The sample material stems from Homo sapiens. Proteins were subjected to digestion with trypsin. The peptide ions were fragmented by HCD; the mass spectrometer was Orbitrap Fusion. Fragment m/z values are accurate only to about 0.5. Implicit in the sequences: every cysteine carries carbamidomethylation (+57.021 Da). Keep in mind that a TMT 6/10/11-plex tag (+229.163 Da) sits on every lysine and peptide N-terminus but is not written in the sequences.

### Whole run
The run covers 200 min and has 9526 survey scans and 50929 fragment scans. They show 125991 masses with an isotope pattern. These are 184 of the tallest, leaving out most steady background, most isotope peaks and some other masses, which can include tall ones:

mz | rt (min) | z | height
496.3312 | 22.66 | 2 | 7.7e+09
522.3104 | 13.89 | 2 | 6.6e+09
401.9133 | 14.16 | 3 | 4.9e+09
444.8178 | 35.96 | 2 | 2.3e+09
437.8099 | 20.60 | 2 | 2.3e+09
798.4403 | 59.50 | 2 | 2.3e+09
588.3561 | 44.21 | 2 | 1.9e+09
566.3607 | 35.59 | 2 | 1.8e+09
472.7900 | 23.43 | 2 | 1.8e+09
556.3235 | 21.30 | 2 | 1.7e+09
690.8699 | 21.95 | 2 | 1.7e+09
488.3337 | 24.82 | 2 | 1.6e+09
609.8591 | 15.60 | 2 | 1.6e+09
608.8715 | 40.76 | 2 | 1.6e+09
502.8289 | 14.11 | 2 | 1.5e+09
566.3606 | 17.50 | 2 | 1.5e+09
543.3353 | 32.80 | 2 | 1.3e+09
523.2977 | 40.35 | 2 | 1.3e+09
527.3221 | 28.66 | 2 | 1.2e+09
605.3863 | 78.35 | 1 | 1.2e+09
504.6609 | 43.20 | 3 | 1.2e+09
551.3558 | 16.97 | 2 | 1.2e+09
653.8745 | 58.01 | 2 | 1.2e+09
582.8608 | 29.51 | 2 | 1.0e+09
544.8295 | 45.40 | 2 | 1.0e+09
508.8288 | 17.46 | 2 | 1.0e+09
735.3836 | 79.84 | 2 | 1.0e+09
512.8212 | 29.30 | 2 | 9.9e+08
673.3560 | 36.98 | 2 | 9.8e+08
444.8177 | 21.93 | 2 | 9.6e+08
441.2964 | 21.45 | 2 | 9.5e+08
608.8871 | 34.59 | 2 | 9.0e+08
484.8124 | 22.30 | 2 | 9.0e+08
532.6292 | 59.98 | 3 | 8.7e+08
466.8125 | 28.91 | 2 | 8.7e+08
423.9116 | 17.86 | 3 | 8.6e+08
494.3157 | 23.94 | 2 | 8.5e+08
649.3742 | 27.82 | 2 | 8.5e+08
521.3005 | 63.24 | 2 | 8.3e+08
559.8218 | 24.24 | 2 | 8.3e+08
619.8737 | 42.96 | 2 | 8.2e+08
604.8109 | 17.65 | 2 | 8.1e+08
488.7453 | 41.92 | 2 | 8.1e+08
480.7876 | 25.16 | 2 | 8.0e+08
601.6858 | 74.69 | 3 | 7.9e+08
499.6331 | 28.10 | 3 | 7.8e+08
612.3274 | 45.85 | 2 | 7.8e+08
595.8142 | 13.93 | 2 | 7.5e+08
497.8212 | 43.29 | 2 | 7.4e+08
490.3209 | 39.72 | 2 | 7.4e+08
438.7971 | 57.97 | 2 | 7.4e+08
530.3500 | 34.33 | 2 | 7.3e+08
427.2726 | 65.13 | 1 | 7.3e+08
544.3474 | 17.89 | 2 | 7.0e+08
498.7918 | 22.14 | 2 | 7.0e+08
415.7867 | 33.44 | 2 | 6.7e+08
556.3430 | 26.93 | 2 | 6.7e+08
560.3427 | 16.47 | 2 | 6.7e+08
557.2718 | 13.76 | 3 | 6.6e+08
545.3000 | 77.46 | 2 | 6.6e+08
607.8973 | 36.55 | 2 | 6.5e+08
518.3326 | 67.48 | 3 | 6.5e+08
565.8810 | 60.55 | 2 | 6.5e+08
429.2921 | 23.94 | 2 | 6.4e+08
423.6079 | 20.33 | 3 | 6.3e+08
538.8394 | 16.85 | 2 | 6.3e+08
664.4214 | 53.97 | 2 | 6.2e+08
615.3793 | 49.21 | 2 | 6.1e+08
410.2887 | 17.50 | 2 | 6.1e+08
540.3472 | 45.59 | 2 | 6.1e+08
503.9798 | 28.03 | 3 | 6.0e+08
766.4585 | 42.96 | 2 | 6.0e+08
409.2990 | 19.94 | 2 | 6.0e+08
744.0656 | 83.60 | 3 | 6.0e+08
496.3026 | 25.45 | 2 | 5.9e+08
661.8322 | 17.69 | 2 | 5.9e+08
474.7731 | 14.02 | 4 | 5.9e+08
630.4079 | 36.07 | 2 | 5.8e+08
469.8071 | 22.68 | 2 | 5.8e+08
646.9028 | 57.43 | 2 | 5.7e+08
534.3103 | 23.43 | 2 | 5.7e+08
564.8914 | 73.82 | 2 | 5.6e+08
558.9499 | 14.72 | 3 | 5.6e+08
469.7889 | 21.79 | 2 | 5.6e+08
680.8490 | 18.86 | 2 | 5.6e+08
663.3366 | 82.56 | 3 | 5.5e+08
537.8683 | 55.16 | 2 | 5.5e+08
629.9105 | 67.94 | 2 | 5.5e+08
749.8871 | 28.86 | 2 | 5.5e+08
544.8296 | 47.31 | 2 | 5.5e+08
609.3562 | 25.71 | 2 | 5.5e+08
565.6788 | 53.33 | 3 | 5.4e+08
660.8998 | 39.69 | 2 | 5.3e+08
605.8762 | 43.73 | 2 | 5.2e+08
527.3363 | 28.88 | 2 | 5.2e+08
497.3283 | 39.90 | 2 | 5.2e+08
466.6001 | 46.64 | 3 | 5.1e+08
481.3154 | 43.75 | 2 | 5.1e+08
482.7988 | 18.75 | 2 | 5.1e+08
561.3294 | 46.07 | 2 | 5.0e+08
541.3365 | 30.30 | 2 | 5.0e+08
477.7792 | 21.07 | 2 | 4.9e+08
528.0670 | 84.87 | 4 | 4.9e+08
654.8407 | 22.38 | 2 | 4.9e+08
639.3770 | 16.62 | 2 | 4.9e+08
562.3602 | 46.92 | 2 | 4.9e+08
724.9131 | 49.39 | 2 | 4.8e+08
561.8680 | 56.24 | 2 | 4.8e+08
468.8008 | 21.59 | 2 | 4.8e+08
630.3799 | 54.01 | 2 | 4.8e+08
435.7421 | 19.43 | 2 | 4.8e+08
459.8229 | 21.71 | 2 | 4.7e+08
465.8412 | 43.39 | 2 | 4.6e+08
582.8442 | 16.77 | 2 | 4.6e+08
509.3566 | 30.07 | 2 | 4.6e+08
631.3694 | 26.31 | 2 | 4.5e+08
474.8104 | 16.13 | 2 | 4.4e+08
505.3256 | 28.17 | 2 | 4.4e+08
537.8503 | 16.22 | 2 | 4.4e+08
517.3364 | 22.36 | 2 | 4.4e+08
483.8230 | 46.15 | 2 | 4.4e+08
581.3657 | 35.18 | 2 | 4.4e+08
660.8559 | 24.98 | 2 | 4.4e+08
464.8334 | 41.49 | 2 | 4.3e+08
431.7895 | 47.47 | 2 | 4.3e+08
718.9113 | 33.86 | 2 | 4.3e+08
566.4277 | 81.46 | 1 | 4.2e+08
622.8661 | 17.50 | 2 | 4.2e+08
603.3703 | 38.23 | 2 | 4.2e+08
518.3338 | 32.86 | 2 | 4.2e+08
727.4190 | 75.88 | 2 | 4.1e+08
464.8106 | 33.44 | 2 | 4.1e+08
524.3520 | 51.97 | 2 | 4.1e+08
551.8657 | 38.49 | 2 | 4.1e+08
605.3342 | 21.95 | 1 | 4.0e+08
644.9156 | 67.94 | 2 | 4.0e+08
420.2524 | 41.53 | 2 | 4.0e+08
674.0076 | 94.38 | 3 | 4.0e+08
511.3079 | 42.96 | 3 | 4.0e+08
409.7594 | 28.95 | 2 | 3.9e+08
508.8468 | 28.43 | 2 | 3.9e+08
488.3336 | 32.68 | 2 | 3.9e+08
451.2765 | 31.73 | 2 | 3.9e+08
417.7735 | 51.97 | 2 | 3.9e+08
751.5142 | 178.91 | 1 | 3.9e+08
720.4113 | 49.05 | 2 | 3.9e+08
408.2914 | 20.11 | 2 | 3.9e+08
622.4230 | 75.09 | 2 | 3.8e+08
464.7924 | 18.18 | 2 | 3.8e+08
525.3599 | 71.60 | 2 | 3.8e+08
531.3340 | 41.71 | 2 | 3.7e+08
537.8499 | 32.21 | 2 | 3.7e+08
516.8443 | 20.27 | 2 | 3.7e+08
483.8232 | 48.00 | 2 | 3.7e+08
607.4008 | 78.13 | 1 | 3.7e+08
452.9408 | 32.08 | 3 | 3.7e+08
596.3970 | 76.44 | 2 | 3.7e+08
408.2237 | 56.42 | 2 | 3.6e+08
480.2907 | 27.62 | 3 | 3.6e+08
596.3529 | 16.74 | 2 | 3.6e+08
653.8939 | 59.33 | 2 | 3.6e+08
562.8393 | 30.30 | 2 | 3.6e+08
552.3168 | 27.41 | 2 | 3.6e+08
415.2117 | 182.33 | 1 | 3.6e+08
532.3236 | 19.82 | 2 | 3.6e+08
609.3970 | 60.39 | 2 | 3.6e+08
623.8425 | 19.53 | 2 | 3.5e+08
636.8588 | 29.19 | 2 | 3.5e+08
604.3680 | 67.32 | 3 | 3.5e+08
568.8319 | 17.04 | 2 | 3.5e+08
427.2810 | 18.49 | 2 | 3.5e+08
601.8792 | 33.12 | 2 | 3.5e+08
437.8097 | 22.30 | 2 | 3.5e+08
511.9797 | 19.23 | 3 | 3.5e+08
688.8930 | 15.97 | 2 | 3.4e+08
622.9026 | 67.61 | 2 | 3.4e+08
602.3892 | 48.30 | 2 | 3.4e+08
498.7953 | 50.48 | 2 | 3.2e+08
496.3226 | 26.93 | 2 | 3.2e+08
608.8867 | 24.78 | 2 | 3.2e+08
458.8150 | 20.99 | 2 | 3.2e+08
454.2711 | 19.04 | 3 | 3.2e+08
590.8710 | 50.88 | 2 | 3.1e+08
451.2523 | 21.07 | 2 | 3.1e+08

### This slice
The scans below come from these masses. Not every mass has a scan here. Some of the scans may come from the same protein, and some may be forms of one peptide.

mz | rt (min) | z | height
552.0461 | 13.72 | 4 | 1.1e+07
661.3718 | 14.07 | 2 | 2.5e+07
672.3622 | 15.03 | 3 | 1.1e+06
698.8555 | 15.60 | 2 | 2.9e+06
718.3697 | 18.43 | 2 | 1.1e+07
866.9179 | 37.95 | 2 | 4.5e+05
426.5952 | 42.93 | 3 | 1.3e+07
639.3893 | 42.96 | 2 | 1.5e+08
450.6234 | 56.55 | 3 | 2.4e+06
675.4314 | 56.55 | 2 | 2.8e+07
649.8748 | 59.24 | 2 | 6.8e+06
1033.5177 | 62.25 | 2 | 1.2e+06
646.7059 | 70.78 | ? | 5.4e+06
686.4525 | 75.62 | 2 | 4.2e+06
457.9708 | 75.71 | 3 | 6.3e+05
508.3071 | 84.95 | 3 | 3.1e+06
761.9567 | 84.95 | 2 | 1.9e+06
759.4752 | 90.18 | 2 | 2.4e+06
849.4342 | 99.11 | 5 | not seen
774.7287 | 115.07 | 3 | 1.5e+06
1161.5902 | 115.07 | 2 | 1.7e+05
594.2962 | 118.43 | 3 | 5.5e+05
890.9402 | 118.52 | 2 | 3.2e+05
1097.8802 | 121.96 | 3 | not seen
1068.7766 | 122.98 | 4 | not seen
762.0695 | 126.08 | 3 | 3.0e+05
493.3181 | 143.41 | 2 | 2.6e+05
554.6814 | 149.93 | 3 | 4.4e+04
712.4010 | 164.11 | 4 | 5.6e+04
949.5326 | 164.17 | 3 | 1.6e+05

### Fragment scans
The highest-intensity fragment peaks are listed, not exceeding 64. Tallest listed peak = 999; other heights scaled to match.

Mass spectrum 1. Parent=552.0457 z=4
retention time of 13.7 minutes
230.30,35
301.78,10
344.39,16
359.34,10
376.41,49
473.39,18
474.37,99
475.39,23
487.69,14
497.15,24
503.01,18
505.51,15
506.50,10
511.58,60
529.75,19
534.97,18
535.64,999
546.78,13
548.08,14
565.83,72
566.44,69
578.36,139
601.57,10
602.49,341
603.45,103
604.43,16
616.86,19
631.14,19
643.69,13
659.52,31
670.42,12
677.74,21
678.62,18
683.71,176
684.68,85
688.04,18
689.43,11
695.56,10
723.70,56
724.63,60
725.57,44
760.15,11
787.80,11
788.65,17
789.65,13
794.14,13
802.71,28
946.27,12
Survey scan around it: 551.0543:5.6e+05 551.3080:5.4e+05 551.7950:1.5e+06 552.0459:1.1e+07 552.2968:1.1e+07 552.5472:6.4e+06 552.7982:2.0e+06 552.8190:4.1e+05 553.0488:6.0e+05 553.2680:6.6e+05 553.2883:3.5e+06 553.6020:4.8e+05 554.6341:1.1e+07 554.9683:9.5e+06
Proposed sequence: EDGREEGKEDPEK
Confidence: very high
Alternative assignments: none
Annotated peaks:
376.41: y1
602.49: y3
578.36: y11(3+)
474.37: b2
497.15: b9(3+)
802.71: b10(2+)
535.64: b10(3+)
659.52: a4
475.39: b2 isotope
603.45: y3 isotope

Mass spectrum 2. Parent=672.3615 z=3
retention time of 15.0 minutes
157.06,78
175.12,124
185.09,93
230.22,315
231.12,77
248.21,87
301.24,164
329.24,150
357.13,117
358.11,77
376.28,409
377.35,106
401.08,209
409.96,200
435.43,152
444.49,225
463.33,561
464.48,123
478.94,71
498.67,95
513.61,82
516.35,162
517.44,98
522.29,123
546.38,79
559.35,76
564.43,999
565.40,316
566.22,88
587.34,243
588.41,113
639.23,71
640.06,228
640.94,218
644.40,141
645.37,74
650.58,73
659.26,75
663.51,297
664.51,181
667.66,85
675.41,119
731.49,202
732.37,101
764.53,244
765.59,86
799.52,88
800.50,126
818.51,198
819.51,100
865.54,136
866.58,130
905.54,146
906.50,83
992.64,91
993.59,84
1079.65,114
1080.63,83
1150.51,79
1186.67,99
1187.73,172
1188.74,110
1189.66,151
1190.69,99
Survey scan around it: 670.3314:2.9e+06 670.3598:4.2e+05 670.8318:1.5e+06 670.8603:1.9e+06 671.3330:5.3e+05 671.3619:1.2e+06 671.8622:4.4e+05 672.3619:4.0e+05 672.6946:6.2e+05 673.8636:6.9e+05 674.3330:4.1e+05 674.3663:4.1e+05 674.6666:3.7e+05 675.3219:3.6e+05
Proposed sequence: ASQASGSSSSATTVTSK
Confidence: very high
Alternative assignments: none
Annotated peaks:
376.28: y1
463.33: y2
564.43: y3
663.51: y4
764.53: y5
865.54: y6
301.24: b1
516.35: b3
587.34: b4
731.49: b6
818.51: b7
905.54: b8
992.64: b9
1079.65: b10
1150.51: b11
546.38: y3-18
800.50: b7-18
444.49: b8-18(2+)
559.35: a4
377.35: y1 isotope
464.48: y2 isotope
565.40: y3 isotope
588.41: b4 isotope
732.37: b6 isotope
765.59: y5 isotope
819.51: b7 isotope
906.50: b8 isotope
1080.63: b10 isotope

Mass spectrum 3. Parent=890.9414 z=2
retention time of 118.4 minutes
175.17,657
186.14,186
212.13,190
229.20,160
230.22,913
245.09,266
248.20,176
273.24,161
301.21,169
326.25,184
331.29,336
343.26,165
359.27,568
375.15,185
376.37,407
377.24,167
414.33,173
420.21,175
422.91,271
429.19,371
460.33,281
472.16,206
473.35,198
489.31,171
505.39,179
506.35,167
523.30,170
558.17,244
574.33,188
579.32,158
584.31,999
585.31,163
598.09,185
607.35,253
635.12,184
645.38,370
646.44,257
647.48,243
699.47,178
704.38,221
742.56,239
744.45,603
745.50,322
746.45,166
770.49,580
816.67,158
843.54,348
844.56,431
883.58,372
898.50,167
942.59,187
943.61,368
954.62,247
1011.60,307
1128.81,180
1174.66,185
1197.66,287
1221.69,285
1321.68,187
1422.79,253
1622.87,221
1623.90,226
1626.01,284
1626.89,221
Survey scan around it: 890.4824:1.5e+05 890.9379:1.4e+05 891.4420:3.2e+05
Proposed sequence: ETFYLAQDFFDR
Confidence: very high
Alternative assignments: none
Annotated peaks:
175.17: y1
584.31: y4
699.47: y5
414.33: y6(2+)
898.50: y7
1011.60: y8
1174.66: y9
1321.68: y10
1422.79: y11
359.27: b1
460.33: b2
607.35: b3
770.49: b4
883.58: b5
954.62: b6
1197.66: b8
273.24: y2-17
420.21: y3-17
331.29: a1
579.32: a3
585.31: y4 isotope

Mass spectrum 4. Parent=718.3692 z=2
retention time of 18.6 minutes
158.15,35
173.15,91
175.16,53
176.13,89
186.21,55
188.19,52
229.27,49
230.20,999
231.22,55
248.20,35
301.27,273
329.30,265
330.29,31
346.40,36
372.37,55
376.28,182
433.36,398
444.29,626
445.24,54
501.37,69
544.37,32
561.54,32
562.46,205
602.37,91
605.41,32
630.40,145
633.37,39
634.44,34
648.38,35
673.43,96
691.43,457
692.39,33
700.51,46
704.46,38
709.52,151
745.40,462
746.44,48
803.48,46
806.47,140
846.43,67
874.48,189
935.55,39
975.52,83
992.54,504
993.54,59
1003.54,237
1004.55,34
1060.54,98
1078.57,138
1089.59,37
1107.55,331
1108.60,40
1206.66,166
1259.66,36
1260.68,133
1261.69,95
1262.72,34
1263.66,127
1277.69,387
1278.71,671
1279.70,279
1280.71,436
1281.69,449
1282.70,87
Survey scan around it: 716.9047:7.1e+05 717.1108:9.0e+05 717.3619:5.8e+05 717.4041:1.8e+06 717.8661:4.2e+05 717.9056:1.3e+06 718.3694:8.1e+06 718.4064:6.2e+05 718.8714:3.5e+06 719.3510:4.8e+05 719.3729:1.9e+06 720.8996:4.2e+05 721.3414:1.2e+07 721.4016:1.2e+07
Proposed sequence: VDGEDEEGK
Confidence: very high
Alternative assignments: none
Annotated peaks:
376.28: y1
433.36: y2
562.46: y3
691.43: y4
346.40: y4(2+)
806.47: y5
935.55: y6
992.54: y7
1107.55: y8
329.30: b1
444.29: b2
501.37: b3
630.40: b4
745.40: b5
874.48: b6
1003.54: b7
1060.54: b8
544.37: y3-18
673.43: y4-18
1089.59: y8-18
301.27: a1
602.37: a4
846.43: a6
975.52: y7-17 or a7
709.52: precursor-18(2+)
445.24: b2 isotope
692.39: y4 isotope
746.44: b5 isotope
993.54: y7 isotope
1004.55: b7 isotope
1108.60: y8 isotope

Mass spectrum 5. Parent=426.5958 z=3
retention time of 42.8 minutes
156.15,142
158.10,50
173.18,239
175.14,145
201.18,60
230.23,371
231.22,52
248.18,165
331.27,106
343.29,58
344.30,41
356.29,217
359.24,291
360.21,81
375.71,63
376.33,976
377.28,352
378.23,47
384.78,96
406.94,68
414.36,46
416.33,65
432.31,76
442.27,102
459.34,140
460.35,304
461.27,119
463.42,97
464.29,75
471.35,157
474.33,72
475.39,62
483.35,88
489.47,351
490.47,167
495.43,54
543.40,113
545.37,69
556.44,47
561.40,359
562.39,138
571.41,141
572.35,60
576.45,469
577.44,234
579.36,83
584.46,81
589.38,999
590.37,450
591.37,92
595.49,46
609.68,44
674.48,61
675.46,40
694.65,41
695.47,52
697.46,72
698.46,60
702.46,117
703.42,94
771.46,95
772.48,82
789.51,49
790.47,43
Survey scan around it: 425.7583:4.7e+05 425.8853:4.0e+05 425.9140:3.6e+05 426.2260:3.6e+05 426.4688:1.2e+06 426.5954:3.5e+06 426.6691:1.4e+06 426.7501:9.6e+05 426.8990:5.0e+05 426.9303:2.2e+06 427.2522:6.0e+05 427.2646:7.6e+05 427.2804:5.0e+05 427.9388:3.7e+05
Proposed sequence: ETEISLK
Confidence: high
Alternative assignments: ETELSLK [very low]
Mass alone cannot separate the I and L versions.
Annotated peaks for the first candidate:
376.33: y1
489.47: y2
576.45: y3
359.24: b1
589.38: b3
702.46: b4
789.51: b5
442.27: b2-18
571.41: b3-18
771.46: b5-18
331.27: a1
432.31: a2
561.40: a3
460.35: b2 or y6(2+)
360.21: b1 isotope
377.28: y1 isotope
572.35: b3-18 isotope
577.44: y3 isotope
590.37: b3 isotope

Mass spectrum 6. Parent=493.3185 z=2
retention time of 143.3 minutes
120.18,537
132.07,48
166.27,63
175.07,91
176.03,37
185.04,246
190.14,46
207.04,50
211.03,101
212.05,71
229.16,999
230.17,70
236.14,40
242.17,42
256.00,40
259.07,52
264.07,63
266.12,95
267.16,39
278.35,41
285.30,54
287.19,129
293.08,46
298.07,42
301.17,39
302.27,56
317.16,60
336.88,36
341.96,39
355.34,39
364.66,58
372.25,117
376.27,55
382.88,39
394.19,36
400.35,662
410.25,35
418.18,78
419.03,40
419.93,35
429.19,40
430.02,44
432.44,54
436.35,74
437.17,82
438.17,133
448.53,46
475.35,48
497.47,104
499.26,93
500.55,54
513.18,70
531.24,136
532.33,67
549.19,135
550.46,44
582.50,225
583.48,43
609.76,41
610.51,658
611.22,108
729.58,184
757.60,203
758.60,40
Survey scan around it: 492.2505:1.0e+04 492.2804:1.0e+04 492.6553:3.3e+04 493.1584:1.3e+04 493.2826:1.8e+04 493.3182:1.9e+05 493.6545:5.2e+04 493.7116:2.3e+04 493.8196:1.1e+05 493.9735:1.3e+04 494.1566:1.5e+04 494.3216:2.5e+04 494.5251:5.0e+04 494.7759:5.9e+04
Proposed sequence: GLPLFPL
Confidence: very high
Alternative assignments: none
Annotated peaks:
132.07: y1
229.16: y2
376.27: y3
287.19: b1
400.35: b2
497.47: b3
610.51: b4
757.60: b5
372.25: a2
582.50: a4
729.58: a5
120.18: F immonium
758.60: b5 isotope

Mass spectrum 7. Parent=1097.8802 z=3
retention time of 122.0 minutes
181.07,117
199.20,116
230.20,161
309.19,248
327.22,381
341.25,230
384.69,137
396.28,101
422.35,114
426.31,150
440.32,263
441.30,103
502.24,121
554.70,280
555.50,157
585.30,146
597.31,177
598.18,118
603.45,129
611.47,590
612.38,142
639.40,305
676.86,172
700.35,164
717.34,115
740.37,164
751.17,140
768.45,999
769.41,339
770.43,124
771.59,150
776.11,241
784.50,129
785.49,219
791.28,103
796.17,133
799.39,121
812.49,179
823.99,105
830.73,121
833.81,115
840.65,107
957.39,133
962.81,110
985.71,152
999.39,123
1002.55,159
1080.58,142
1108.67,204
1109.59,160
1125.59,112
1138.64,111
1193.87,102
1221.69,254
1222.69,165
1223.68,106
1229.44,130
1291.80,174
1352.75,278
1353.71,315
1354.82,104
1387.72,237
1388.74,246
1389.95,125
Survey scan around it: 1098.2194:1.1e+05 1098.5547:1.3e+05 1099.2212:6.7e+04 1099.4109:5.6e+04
Proposed sequence: GQSHEPENLMPTQIIPGTALYNIGDMVH
Confidence: high
Alternative assignments: none
Annotated peaks:
785.49: y7
1387.72: y13
751.17: y14(2+)
502.24: b3
639.40: b4
768.45: b5
1108.67: b8
1221.69: b9
1352.75: b10
676.86: b10(2+)
776.11: b12(2+)
611.47: b9(2+) or a4
1080.58: b18(2+) or a8
769.41: b5 isotope
1109.59: b8 isotope
1222.69: b9 isotope
1388.74: y13 isotope

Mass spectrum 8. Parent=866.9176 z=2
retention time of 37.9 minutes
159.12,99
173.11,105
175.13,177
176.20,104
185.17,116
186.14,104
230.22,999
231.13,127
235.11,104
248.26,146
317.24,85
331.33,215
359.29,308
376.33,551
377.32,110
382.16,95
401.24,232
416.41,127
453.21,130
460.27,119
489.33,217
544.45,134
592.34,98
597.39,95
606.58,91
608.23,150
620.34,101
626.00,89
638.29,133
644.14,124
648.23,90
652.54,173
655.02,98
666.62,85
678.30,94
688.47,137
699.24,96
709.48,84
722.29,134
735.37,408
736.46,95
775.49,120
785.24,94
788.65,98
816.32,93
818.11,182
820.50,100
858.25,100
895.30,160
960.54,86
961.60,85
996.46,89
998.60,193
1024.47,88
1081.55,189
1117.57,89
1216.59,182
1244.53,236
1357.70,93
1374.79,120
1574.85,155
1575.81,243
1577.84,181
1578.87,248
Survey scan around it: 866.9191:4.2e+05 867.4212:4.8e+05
Proposed sequence: ETCDCEGYLK
Confidence: very high
Alternative assignments: none
Annotated peaks:
376.33: y1
489.33: y2
652.54: y3
709.48: y4
998.60: y6
1374.79: y9
359.29: b1
460.27: b2
620.34: b3
735.37: b4
895.30: b5
1024.47: b6
1081.55: b7
1244.53: b8
820.50: y5-18
331.33: a1
592.34: a3
996.46: a6
1357.70: b9 or y9-17
858.25: precursor-18(2+)
377.32: y1 isotope
736.46: b4 isotope

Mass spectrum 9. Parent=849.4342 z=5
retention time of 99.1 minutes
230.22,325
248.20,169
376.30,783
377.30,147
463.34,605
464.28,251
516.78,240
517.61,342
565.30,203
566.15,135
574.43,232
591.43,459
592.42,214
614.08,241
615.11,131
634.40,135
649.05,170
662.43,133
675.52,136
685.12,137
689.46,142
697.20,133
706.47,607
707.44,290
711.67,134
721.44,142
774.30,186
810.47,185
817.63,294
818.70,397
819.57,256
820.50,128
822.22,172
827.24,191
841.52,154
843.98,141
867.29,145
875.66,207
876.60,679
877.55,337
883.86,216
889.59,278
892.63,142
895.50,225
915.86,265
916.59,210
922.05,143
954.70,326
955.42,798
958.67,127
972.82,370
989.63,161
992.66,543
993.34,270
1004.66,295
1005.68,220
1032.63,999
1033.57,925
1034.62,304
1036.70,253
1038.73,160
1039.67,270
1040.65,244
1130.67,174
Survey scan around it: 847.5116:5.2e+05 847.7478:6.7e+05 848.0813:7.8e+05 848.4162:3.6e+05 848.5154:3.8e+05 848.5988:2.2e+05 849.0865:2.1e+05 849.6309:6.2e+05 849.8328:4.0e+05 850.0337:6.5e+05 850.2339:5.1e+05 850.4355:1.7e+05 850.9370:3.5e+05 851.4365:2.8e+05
Proposed sequence: unidentified

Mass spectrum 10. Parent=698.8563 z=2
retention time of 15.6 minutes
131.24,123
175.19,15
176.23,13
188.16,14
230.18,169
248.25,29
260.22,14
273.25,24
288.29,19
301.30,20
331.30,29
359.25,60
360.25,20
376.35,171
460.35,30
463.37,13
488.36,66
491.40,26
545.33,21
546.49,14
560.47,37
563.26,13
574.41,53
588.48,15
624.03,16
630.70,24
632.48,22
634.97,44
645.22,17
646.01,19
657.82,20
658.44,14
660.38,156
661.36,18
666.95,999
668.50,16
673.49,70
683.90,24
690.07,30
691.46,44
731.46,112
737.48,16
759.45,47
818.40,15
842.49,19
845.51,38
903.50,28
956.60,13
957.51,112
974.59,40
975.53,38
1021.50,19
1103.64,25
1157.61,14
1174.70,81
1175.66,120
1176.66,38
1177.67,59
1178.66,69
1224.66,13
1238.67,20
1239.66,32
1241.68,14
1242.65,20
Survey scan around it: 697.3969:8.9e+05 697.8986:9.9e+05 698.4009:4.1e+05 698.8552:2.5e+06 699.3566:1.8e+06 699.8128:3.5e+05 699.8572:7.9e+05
Proposed sequence: EEGDVM(ox)DK
Confidence: high
Alternative assignments: none
Annotated peaks:
376.35: y1
491.40: y2
359.25: b1
488.36: b2
545.33: b3
660.38: b4
759.45: b5
331.30: a1
460.35: a2
731.46: a5
690.07: precursor-18(2+)
360.25: b1 isotope
661.36: b4 isotope

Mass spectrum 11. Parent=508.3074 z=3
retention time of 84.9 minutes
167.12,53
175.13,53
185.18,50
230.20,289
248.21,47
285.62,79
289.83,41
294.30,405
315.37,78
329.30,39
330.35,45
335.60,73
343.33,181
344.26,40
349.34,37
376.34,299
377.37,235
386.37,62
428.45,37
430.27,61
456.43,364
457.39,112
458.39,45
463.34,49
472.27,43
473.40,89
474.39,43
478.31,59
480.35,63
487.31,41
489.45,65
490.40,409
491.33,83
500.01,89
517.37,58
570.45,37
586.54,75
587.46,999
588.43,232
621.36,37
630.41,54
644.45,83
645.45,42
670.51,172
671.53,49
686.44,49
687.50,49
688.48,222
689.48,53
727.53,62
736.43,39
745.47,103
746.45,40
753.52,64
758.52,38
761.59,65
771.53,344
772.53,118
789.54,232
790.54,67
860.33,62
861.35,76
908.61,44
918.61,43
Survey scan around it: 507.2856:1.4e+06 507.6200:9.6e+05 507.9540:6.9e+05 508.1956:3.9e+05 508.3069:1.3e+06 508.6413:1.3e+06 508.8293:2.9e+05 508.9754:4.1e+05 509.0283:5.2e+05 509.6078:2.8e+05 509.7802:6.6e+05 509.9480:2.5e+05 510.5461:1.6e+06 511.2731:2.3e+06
Proposed sequence: ILMTTFPNK
Confidence: very high
Alternative assignments: none
Annotated peaks:
376.34: y1
490.40: y2
343.33: b1
456.43: b2
688.48: b4
789.54: b5
517.37: b7(2+)
473.40: y2-17
670.51: b4-18
771.53: b5-18
315.37: a1
428.45: a2
294.30: y3(2+) or b3(2+)
587.46: y3 or b3
457.39: b2 isotope
491.33: y2 isotope
671.53: b4-18 isotope
689.48: b4 isotope
772.53: b5-18 isotope
790.54: b5 isotope

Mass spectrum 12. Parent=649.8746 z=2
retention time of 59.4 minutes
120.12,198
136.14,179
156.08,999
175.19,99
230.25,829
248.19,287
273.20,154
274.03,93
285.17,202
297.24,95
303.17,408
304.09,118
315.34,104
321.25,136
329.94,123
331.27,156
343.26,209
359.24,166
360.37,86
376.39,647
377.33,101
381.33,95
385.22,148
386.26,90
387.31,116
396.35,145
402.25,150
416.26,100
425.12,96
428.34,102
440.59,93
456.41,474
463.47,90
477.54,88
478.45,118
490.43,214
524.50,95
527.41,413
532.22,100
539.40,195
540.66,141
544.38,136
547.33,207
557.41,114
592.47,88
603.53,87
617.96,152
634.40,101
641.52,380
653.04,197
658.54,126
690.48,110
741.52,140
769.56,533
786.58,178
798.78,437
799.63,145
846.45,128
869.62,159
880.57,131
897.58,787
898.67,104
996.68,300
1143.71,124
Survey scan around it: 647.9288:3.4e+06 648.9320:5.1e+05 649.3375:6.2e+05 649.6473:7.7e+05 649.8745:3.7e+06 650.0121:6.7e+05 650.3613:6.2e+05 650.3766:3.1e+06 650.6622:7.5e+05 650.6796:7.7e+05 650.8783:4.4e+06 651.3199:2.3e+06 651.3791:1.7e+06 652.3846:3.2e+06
Proposed sequence: LLANQQVFH
Confidence: very high
Alternative assignments: none
Annotated peaks:
156.08: y1
303.17: y2
402.25: y3
329.94: y5(2+)
343.26: b1
456.41: b2
527.41: b3
769.56: b5
897.58: b6
996.68: b7
1143.71: b8
285.17: y2-18
880.57: b6-17
315.34: a1
428.34: a2
741.52: a5
869.62: a6
120.12: F immonium
898.67: b6 isotope

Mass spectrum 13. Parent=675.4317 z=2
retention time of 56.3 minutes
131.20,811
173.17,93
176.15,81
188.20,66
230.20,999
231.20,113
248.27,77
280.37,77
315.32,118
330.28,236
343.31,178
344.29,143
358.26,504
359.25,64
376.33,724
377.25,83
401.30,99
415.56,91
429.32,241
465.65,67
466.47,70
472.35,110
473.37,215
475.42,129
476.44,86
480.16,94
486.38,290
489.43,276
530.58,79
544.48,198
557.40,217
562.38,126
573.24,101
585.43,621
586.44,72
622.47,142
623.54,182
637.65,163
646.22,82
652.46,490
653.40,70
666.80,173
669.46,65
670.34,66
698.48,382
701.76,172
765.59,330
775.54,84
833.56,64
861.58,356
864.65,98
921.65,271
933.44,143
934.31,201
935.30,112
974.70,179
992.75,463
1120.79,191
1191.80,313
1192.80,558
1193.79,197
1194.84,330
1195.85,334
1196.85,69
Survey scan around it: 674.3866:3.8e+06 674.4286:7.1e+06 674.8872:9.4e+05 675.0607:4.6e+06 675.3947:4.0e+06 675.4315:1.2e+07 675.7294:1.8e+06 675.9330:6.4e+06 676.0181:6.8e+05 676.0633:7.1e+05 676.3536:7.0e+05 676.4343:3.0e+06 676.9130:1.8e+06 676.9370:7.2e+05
Proposed sequence: QAGVIYLK
Confidence: very high
Alternative assignments: none
Annotated peaks:
376.33: y1
489.43: y2
652.46: y3
765.59: y4
864.65: y5
921.65: y6
992.75: y7
358.26: b1
429.32: b2
486.38: b3
585.43: b4
698.48: b5
861.58: b6
974.70: b7
472.35: y2-17
330.28: a1
401.30: a2
557.40: a4
833.56: a6
666.80: precursor-18(2+)
377.25: y1 isotope
586.44: b4 isotope
653.40: y3 isotope

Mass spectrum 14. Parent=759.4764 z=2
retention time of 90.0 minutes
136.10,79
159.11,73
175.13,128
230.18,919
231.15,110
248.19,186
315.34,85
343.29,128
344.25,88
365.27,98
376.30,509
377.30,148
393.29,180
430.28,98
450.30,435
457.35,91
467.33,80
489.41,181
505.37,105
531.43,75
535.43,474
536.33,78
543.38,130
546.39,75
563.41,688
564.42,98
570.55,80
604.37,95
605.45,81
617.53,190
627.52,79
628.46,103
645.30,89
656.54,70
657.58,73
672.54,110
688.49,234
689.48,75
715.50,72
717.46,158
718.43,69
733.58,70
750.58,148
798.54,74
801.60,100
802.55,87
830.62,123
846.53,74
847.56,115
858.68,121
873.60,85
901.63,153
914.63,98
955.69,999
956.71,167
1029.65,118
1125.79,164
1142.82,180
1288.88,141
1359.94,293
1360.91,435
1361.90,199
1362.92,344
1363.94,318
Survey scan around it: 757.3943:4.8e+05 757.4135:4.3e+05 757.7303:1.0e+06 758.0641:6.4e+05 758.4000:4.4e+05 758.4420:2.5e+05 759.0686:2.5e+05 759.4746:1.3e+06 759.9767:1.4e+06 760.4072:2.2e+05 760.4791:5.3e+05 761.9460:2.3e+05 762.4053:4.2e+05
Proposed sequence: YGLPGLAQLK
Confidence: very high
Alternative assignments: none
Annotated peaks:
376.30: y1
489.41: y2
617.53: y3
688.49: y4
801.60: y5
858.68: y6
955.69: y7
1125.79: y9
393.29: b1
450.30: b2
563.41: b3
717.46: b5
830.62: b6
901.63: b7
1029.65: b8
1142.82: b9
546.39: b3-17
365.27: a1
535.43: a3
873.60: a7
750.58: precursor-18(2+)
136.10: Y immonium
377.30: y1 isotope
564.42: b3 isotope
718.43: b5 isotope
956.71: y7 isotope

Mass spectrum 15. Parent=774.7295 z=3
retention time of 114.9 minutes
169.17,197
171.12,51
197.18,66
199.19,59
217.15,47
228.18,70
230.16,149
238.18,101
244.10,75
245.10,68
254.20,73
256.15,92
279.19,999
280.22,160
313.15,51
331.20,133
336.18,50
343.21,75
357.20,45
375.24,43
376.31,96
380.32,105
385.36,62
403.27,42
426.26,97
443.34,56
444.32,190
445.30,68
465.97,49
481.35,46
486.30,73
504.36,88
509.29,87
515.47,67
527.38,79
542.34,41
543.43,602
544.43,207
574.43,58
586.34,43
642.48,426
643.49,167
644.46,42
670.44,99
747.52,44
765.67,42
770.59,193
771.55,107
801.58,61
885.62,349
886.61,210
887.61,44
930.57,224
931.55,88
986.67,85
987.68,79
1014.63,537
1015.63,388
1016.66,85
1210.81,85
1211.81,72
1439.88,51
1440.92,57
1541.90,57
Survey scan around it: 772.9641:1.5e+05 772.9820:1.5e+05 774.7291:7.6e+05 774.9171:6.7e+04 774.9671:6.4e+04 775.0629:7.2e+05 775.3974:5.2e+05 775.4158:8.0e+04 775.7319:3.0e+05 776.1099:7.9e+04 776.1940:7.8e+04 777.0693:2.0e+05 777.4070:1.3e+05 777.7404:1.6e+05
Proposed sequence: TLVVQDEPVGGDTPASFTPY
Confidence: very high
Alternative assignments: none
Annotated peaks:
279.19: y2
380.32: y3
527.38: y4
331.20: b1
444.32: b2
543.43: b3
642.48: b4
770.59: b5
885.62: b6
1014.63: b7
1210.81: b9
1439.88: b12
509.29: y4-18
426.26: b2-18
515.47: a3
986.67: a7
445.30: b2 isotope
544.43: b3 isotope
643.49: b4 isotope
771.55: b5 isotope
886.61: b6 isotope
1015.63: b7 isotope
1211.81: b9 isotope
1440.92: b12 isotope

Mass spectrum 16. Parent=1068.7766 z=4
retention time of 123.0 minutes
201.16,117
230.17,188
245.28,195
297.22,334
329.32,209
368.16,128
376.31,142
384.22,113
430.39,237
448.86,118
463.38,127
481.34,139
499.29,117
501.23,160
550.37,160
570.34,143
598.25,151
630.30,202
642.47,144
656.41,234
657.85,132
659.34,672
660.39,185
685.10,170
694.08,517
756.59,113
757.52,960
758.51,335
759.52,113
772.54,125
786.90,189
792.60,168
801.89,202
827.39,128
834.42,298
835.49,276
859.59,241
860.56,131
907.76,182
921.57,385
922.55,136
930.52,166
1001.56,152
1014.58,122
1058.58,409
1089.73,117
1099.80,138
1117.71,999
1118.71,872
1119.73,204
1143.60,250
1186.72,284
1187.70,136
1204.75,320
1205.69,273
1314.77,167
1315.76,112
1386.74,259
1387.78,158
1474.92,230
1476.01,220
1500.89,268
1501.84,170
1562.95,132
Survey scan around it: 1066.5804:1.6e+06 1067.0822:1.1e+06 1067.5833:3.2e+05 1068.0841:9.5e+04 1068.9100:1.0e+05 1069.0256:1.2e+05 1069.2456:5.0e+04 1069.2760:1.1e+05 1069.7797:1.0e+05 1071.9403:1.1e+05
Proposed sequence: VTPETPCENEFAEGSALLPGSEAGVSVQQGAASLPLGGCR
Confidence: high
Alternative assignments: none
Annotated peaks:
659.34: y6
772.54: y7
859.59: y8
930.52: y9
1001.56: y10
1058.58: y11
1186.72: y12
1314.77: y13
1500.89: y15
329.32: b1
430.39: b2
656.41: b4
757.52: b5
1014.58: b7
1143.60: b8
1386.74: b10
694.08: b10(2+)
660.39: y6 isotope
758.51: b5 isotope
860.56: y8 isotope
1187.70: y12 isotope
1315.76: y13 isotope
1387.78: b10 isotope
1501.84: y15 isotope

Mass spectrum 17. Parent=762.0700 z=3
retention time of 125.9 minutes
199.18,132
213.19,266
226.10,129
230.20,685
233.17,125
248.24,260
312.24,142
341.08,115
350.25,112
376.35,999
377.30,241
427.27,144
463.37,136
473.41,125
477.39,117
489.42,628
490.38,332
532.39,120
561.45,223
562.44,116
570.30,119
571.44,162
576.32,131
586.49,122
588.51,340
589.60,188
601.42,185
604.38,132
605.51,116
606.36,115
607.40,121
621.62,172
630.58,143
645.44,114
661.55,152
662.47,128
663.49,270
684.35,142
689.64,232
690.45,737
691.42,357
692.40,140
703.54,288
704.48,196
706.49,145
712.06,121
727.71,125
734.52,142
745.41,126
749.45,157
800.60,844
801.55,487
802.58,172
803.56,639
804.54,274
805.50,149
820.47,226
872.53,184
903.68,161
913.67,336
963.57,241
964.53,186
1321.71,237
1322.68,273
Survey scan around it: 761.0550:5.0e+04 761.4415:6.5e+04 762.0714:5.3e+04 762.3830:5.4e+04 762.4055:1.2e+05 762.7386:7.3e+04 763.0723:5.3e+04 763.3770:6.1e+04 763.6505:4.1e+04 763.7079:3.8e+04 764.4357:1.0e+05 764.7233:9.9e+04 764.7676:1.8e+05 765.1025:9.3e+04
Proposed sequence: FLAELCENDYPDVLK
Confidence: very high
Alternative assignments: none
Annotated peaks:
376.35: y1
489.42: y2
588.51: y3
703.54: y4
800.60: y5
561.45: b3
690.45: b4
803.56: b5
571.44: y3-17
661.55: y9(2+) or b9(2+)
963.57: b6 or y6
1321.71: y9 or b9
691.42: b4 isotope
801.55: y5 isotope
804.54: b5 isotope

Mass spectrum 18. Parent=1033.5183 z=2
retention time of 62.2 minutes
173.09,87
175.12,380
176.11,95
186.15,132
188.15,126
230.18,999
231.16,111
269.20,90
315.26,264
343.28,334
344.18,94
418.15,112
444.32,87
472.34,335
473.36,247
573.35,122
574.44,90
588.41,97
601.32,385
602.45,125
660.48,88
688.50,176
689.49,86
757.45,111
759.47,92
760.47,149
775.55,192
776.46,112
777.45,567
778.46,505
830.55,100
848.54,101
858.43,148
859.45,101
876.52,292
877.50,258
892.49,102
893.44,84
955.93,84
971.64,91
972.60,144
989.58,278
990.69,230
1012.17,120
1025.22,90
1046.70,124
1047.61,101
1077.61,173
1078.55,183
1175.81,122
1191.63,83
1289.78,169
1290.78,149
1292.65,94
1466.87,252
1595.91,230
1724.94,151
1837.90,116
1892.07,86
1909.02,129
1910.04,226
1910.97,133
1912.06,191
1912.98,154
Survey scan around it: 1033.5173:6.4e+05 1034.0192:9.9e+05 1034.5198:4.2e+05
Proposed sequence: LEESSTIGQDQTLMER
Confidence: very high
Alternative assignments: none
Annotated peaks:
175.12: y1
777.45: y6
892.49: y7
1077.61: y9
343.28: b1
472.34: b2
601.32: b3
688.50: b4
775.55: b5
876.52: b6
989.58: b7
1046.70: b8
1289.78: b10
1892.07: b15
418.15: y3-17
759.47: y6-18
760.47: y6-17
757.45: b5-18
858.43: b6-18
971.64: b7-18
315.26: a1
444.32: a2
573.35: a3
660.48: a4
848.54: a6
602.45: b3 isotope
689.49: b4 isotope
776.46: b5 isotope
859.45: b6-18 isotope
1047.61: b8 isotope
1290.78: b10 isotope

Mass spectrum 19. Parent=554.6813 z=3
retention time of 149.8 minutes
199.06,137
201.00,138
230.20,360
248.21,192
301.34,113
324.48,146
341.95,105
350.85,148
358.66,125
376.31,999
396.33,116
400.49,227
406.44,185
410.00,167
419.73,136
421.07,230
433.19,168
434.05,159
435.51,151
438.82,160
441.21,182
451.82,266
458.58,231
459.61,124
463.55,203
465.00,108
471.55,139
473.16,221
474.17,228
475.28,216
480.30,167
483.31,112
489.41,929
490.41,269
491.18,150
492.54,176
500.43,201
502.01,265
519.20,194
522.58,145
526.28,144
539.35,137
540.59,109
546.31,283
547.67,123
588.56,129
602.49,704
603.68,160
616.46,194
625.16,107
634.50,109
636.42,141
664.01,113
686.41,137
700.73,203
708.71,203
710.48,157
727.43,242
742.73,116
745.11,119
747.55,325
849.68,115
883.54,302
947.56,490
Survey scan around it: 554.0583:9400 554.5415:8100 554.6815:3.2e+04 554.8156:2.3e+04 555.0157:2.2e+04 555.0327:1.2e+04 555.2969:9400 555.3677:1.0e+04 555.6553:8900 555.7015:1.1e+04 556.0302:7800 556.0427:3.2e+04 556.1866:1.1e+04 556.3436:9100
Proposed sequence: M(ox)IGSLAEILLK
Confidence: very high
Alternative assignments: none
Annotated peaks:
376.31: y1
489.41: y2
602.49: y3
458.58: y6(2+)
747.55: b5
410.00: b6(2+)
947.56: b7
603.68: y3 isotope

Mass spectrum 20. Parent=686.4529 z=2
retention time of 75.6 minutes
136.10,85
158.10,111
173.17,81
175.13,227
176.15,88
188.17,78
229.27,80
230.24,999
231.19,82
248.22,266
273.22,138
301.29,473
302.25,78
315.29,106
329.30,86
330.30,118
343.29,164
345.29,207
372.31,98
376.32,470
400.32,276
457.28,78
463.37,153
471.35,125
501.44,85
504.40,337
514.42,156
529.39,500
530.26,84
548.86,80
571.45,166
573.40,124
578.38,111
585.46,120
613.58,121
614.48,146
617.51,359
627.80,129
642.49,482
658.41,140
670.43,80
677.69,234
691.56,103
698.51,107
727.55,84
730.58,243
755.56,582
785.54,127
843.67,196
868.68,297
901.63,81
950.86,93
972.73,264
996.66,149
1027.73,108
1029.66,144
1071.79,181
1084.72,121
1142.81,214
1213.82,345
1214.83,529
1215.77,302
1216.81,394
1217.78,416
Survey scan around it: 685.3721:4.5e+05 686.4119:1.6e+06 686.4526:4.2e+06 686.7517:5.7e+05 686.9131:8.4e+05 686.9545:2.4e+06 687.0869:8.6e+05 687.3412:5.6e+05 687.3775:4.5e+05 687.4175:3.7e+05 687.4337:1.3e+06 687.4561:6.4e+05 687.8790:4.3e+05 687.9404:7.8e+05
Proposed sequence: AVELIIQK
Confidence: very high
Alternative assignments: none
Annotated peaks:
376.32: y1
504.40: y2
617.51: y3
730.58: y4
843.67: y5
972.73: y6
1071.79: y7
301.29: b1
400.32: b2
529.39: b3
642.49: b4
755.56: b5
868.68: b6
996.66: b7
273.22: a1
372.31: a2
501.44: a3
614.48: a4
727.55: a5
677.69: precursor-18(2+)
530.26: b3 isotope

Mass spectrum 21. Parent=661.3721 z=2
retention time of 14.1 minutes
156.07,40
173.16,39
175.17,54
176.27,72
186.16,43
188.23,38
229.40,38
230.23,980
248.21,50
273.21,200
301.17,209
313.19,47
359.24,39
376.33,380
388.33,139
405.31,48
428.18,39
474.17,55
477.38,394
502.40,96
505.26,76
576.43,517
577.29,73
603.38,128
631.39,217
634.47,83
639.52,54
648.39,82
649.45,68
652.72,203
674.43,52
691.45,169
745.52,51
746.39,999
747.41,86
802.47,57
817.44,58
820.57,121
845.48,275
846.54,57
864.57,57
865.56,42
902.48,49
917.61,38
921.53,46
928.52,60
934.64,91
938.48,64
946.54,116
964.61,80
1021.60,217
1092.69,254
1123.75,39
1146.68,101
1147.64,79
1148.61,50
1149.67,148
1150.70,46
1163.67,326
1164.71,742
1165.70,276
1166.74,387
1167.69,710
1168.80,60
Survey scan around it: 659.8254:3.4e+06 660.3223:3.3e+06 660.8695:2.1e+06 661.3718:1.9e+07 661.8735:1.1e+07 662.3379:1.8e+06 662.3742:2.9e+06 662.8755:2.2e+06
Proposed sequence: ASNEDVTK
Confidence: very high
Alternative assignments: none
Annotated peaks:
376.33: y1
477.38: y2
576.43: y3
691.45: y4
820.57: y5
934.64: y6
1021.60: y7
301.17: b1
388.33: b2
502.40: b3
631.39: b4
746.39: b5
845.48: b6
946.54: b7
359.24: y1-17
674.43: y4-17
802.47: y5-18
917.61: y6-17
928.52: b7-18
273.21: a1
603.38: a4
817.44: a6
652.72: precursor-18(2+)
577.29: y3 isotope
747.41: b5 isotope
846.54: b6 isotope

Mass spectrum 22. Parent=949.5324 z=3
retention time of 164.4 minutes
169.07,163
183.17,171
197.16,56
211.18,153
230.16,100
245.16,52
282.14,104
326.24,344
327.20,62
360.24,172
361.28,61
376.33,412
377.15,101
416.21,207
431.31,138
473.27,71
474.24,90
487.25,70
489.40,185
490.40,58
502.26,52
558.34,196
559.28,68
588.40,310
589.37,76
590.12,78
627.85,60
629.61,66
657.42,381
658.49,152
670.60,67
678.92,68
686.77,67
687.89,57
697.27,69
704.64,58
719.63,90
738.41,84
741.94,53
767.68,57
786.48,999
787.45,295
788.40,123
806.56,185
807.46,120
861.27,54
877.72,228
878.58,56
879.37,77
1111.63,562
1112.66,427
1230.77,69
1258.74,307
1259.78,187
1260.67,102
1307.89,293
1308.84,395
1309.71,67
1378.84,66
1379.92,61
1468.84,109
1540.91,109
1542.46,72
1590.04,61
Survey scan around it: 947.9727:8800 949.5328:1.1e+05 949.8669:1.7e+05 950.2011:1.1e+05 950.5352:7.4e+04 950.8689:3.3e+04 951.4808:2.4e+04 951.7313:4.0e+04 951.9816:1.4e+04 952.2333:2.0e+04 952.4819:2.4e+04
Proposed sequence: ADAAVEPIDFPIAPVYAASMVLK
Confidence: very high
Alternative assignments: none
Annotated peaks:
376.33: y1
489.40: y2
245.16: y2(2+)
588.40: y3
719.63: y4
360.24: y4(2+)
806.56: y5
877.72: y6
1307.89: y10
1378.84: y11
416.21: b2
487.25: b3
558.34: b4
657.42: b5
786.48: b6
1258.74: b10
1468.84: b12
1230.77: a10
1111.63: b9 or y8
377.15: y1 isotope
490.40: y2 isotope
559.28: b4 isotope
589.37: y3 isotope
658.49: b5 isotope
787.45: b6 isotope
807.46: y5 isotope
878.58: y6 isotope
1259.78: b10 isotope
1379.92: y11 isotope

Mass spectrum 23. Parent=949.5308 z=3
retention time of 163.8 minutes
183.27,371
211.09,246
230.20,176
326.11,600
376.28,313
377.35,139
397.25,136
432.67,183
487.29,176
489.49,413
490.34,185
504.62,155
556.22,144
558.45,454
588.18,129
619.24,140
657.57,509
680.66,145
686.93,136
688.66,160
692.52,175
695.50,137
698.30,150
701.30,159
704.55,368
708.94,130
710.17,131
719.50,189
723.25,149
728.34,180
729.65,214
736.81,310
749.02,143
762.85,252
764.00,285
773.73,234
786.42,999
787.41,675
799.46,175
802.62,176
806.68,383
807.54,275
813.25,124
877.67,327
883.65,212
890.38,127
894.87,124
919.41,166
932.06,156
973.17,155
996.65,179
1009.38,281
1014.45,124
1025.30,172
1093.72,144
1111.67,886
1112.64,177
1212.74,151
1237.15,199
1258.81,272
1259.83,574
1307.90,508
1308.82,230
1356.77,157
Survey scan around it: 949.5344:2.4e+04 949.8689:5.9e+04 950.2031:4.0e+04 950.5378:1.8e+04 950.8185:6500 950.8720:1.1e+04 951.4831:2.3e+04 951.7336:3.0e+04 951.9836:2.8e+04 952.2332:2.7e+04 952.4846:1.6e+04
Same precursor as scan 22. Shared peaks include that scan's b6, b10, y1, y2, y4, y5, y6 and y10.
Proposed sequence: ADAAVEPIDFPIAPVYAASMVLK
Confidence: very high
Alternative assignments: none
Annotated peaks:
376.28: y1
489.49: y2
719.50: y4
806.68: y5
877.67: y6
1307.90: y10
487.29: b3
558.45: b4
657.57: b5
786.42: b6
883.65: b7
996.65: b8
1258.81: b10
1093.72: b9-18 or y8-18
1111.67: b9 or y8
490.34: y2 isotope
1308.82: y10 isotope

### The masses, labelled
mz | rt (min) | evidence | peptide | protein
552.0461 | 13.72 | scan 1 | EDGREEGKEDPEK | AKAP8L
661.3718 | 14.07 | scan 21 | ASNEDVTK | PSIP1
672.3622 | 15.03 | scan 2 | ASQASGSSSSATTVTSK | KDM3B
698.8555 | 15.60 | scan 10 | EEGDVM(ox)DK | PUM1
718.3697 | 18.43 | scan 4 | VDGEDEEGK | AKAP8L
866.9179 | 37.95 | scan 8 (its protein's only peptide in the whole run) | ETCDCEGYLK | MPP3 (rests on one peptide)
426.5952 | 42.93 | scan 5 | ETEISLK | PSIP1 (or a close relative)
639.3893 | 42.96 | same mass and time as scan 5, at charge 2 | ETEISLK | PSIP1 (or a close relative)
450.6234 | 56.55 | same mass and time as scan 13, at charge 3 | QAGVIYLK | IPO7
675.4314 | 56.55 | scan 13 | QAGVIYLK | IPO7
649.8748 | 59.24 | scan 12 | LLANQQVFH | LIMA1
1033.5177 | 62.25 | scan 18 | LEESSTIGQDQTLMER | SRPK1
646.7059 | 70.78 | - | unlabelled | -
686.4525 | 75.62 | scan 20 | AVELIIQK | NOVA1
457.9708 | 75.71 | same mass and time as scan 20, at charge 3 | AVELIIQK | NOVA1
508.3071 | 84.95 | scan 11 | ILMTTFPNK | NSFL1C
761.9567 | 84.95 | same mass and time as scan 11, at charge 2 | ILMTTFPNK | NSFL1C
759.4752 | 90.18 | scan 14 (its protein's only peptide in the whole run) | YGLPGLAQLK | ENDOG (rests on one peptide)
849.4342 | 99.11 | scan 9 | unlabelled | -
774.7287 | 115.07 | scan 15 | TLVVQDEPVGGDTPASFTPY | KDM3B
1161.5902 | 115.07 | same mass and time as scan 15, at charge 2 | TLVVQDEPVGGDTPASFTPY | KDM3B
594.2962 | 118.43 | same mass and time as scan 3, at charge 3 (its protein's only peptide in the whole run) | ETFYLAQDFFDR | CCNE1 (or a close relative) (rests on one peptide)
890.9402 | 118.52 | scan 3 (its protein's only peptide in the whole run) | ETFYLAQDFFDR | CCNE1 (or a close relative) (rests on one peptide)
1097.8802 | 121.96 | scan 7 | GQSHEPENLMPTQIIPGTALYNIGDMVH | KDM3B
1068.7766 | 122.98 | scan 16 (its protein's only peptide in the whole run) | VTPETPCENEFAEGSALLPGSEAGVSVQQGAASLPLGGCR | C1orf174 (rests on one peptide)
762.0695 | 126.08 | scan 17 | FLAELCENDYPDVLK | DIAPH1
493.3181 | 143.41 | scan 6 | GLPLFPL | IDE
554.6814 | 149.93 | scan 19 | M(ox)IGSLAEILLK | IPO7
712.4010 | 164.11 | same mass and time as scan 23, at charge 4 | ADAAVEPIDFPIAPVYAASMVLK | ACAT1
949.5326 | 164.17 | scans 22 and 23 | ADAAVEPIDFPIAPVYAASMVLK | ACAT1

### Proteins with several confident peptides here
- Scans 1 and 4: 2 peptides of A-kinase anchor protein 8-like (AKAP8L, Q9ULX6). These scans cover residues 328-349 of its 646 residues.
- Scans 2, 7 and 15: 3 peptides of Lysine-specific demethylase 3B (KDM3B, Q7LBC6). These scans cover residues 366-385, 653-669 and 1085-1112 of its 1761 residues.
- Scans 5 and 21: 2 peptides of PC4 and SFRS1-interacting protein (PSIP1, O75475). These scans cover residues 128-135 and 518-524 of its 530 residues. 1 of the peptides could also come from a close relative.
- Scans 13 and 19: 2 peptides of Importin-7 (IPO7, O95373). These scans cover residues 54-61 and 435-445 of its 1038 residues.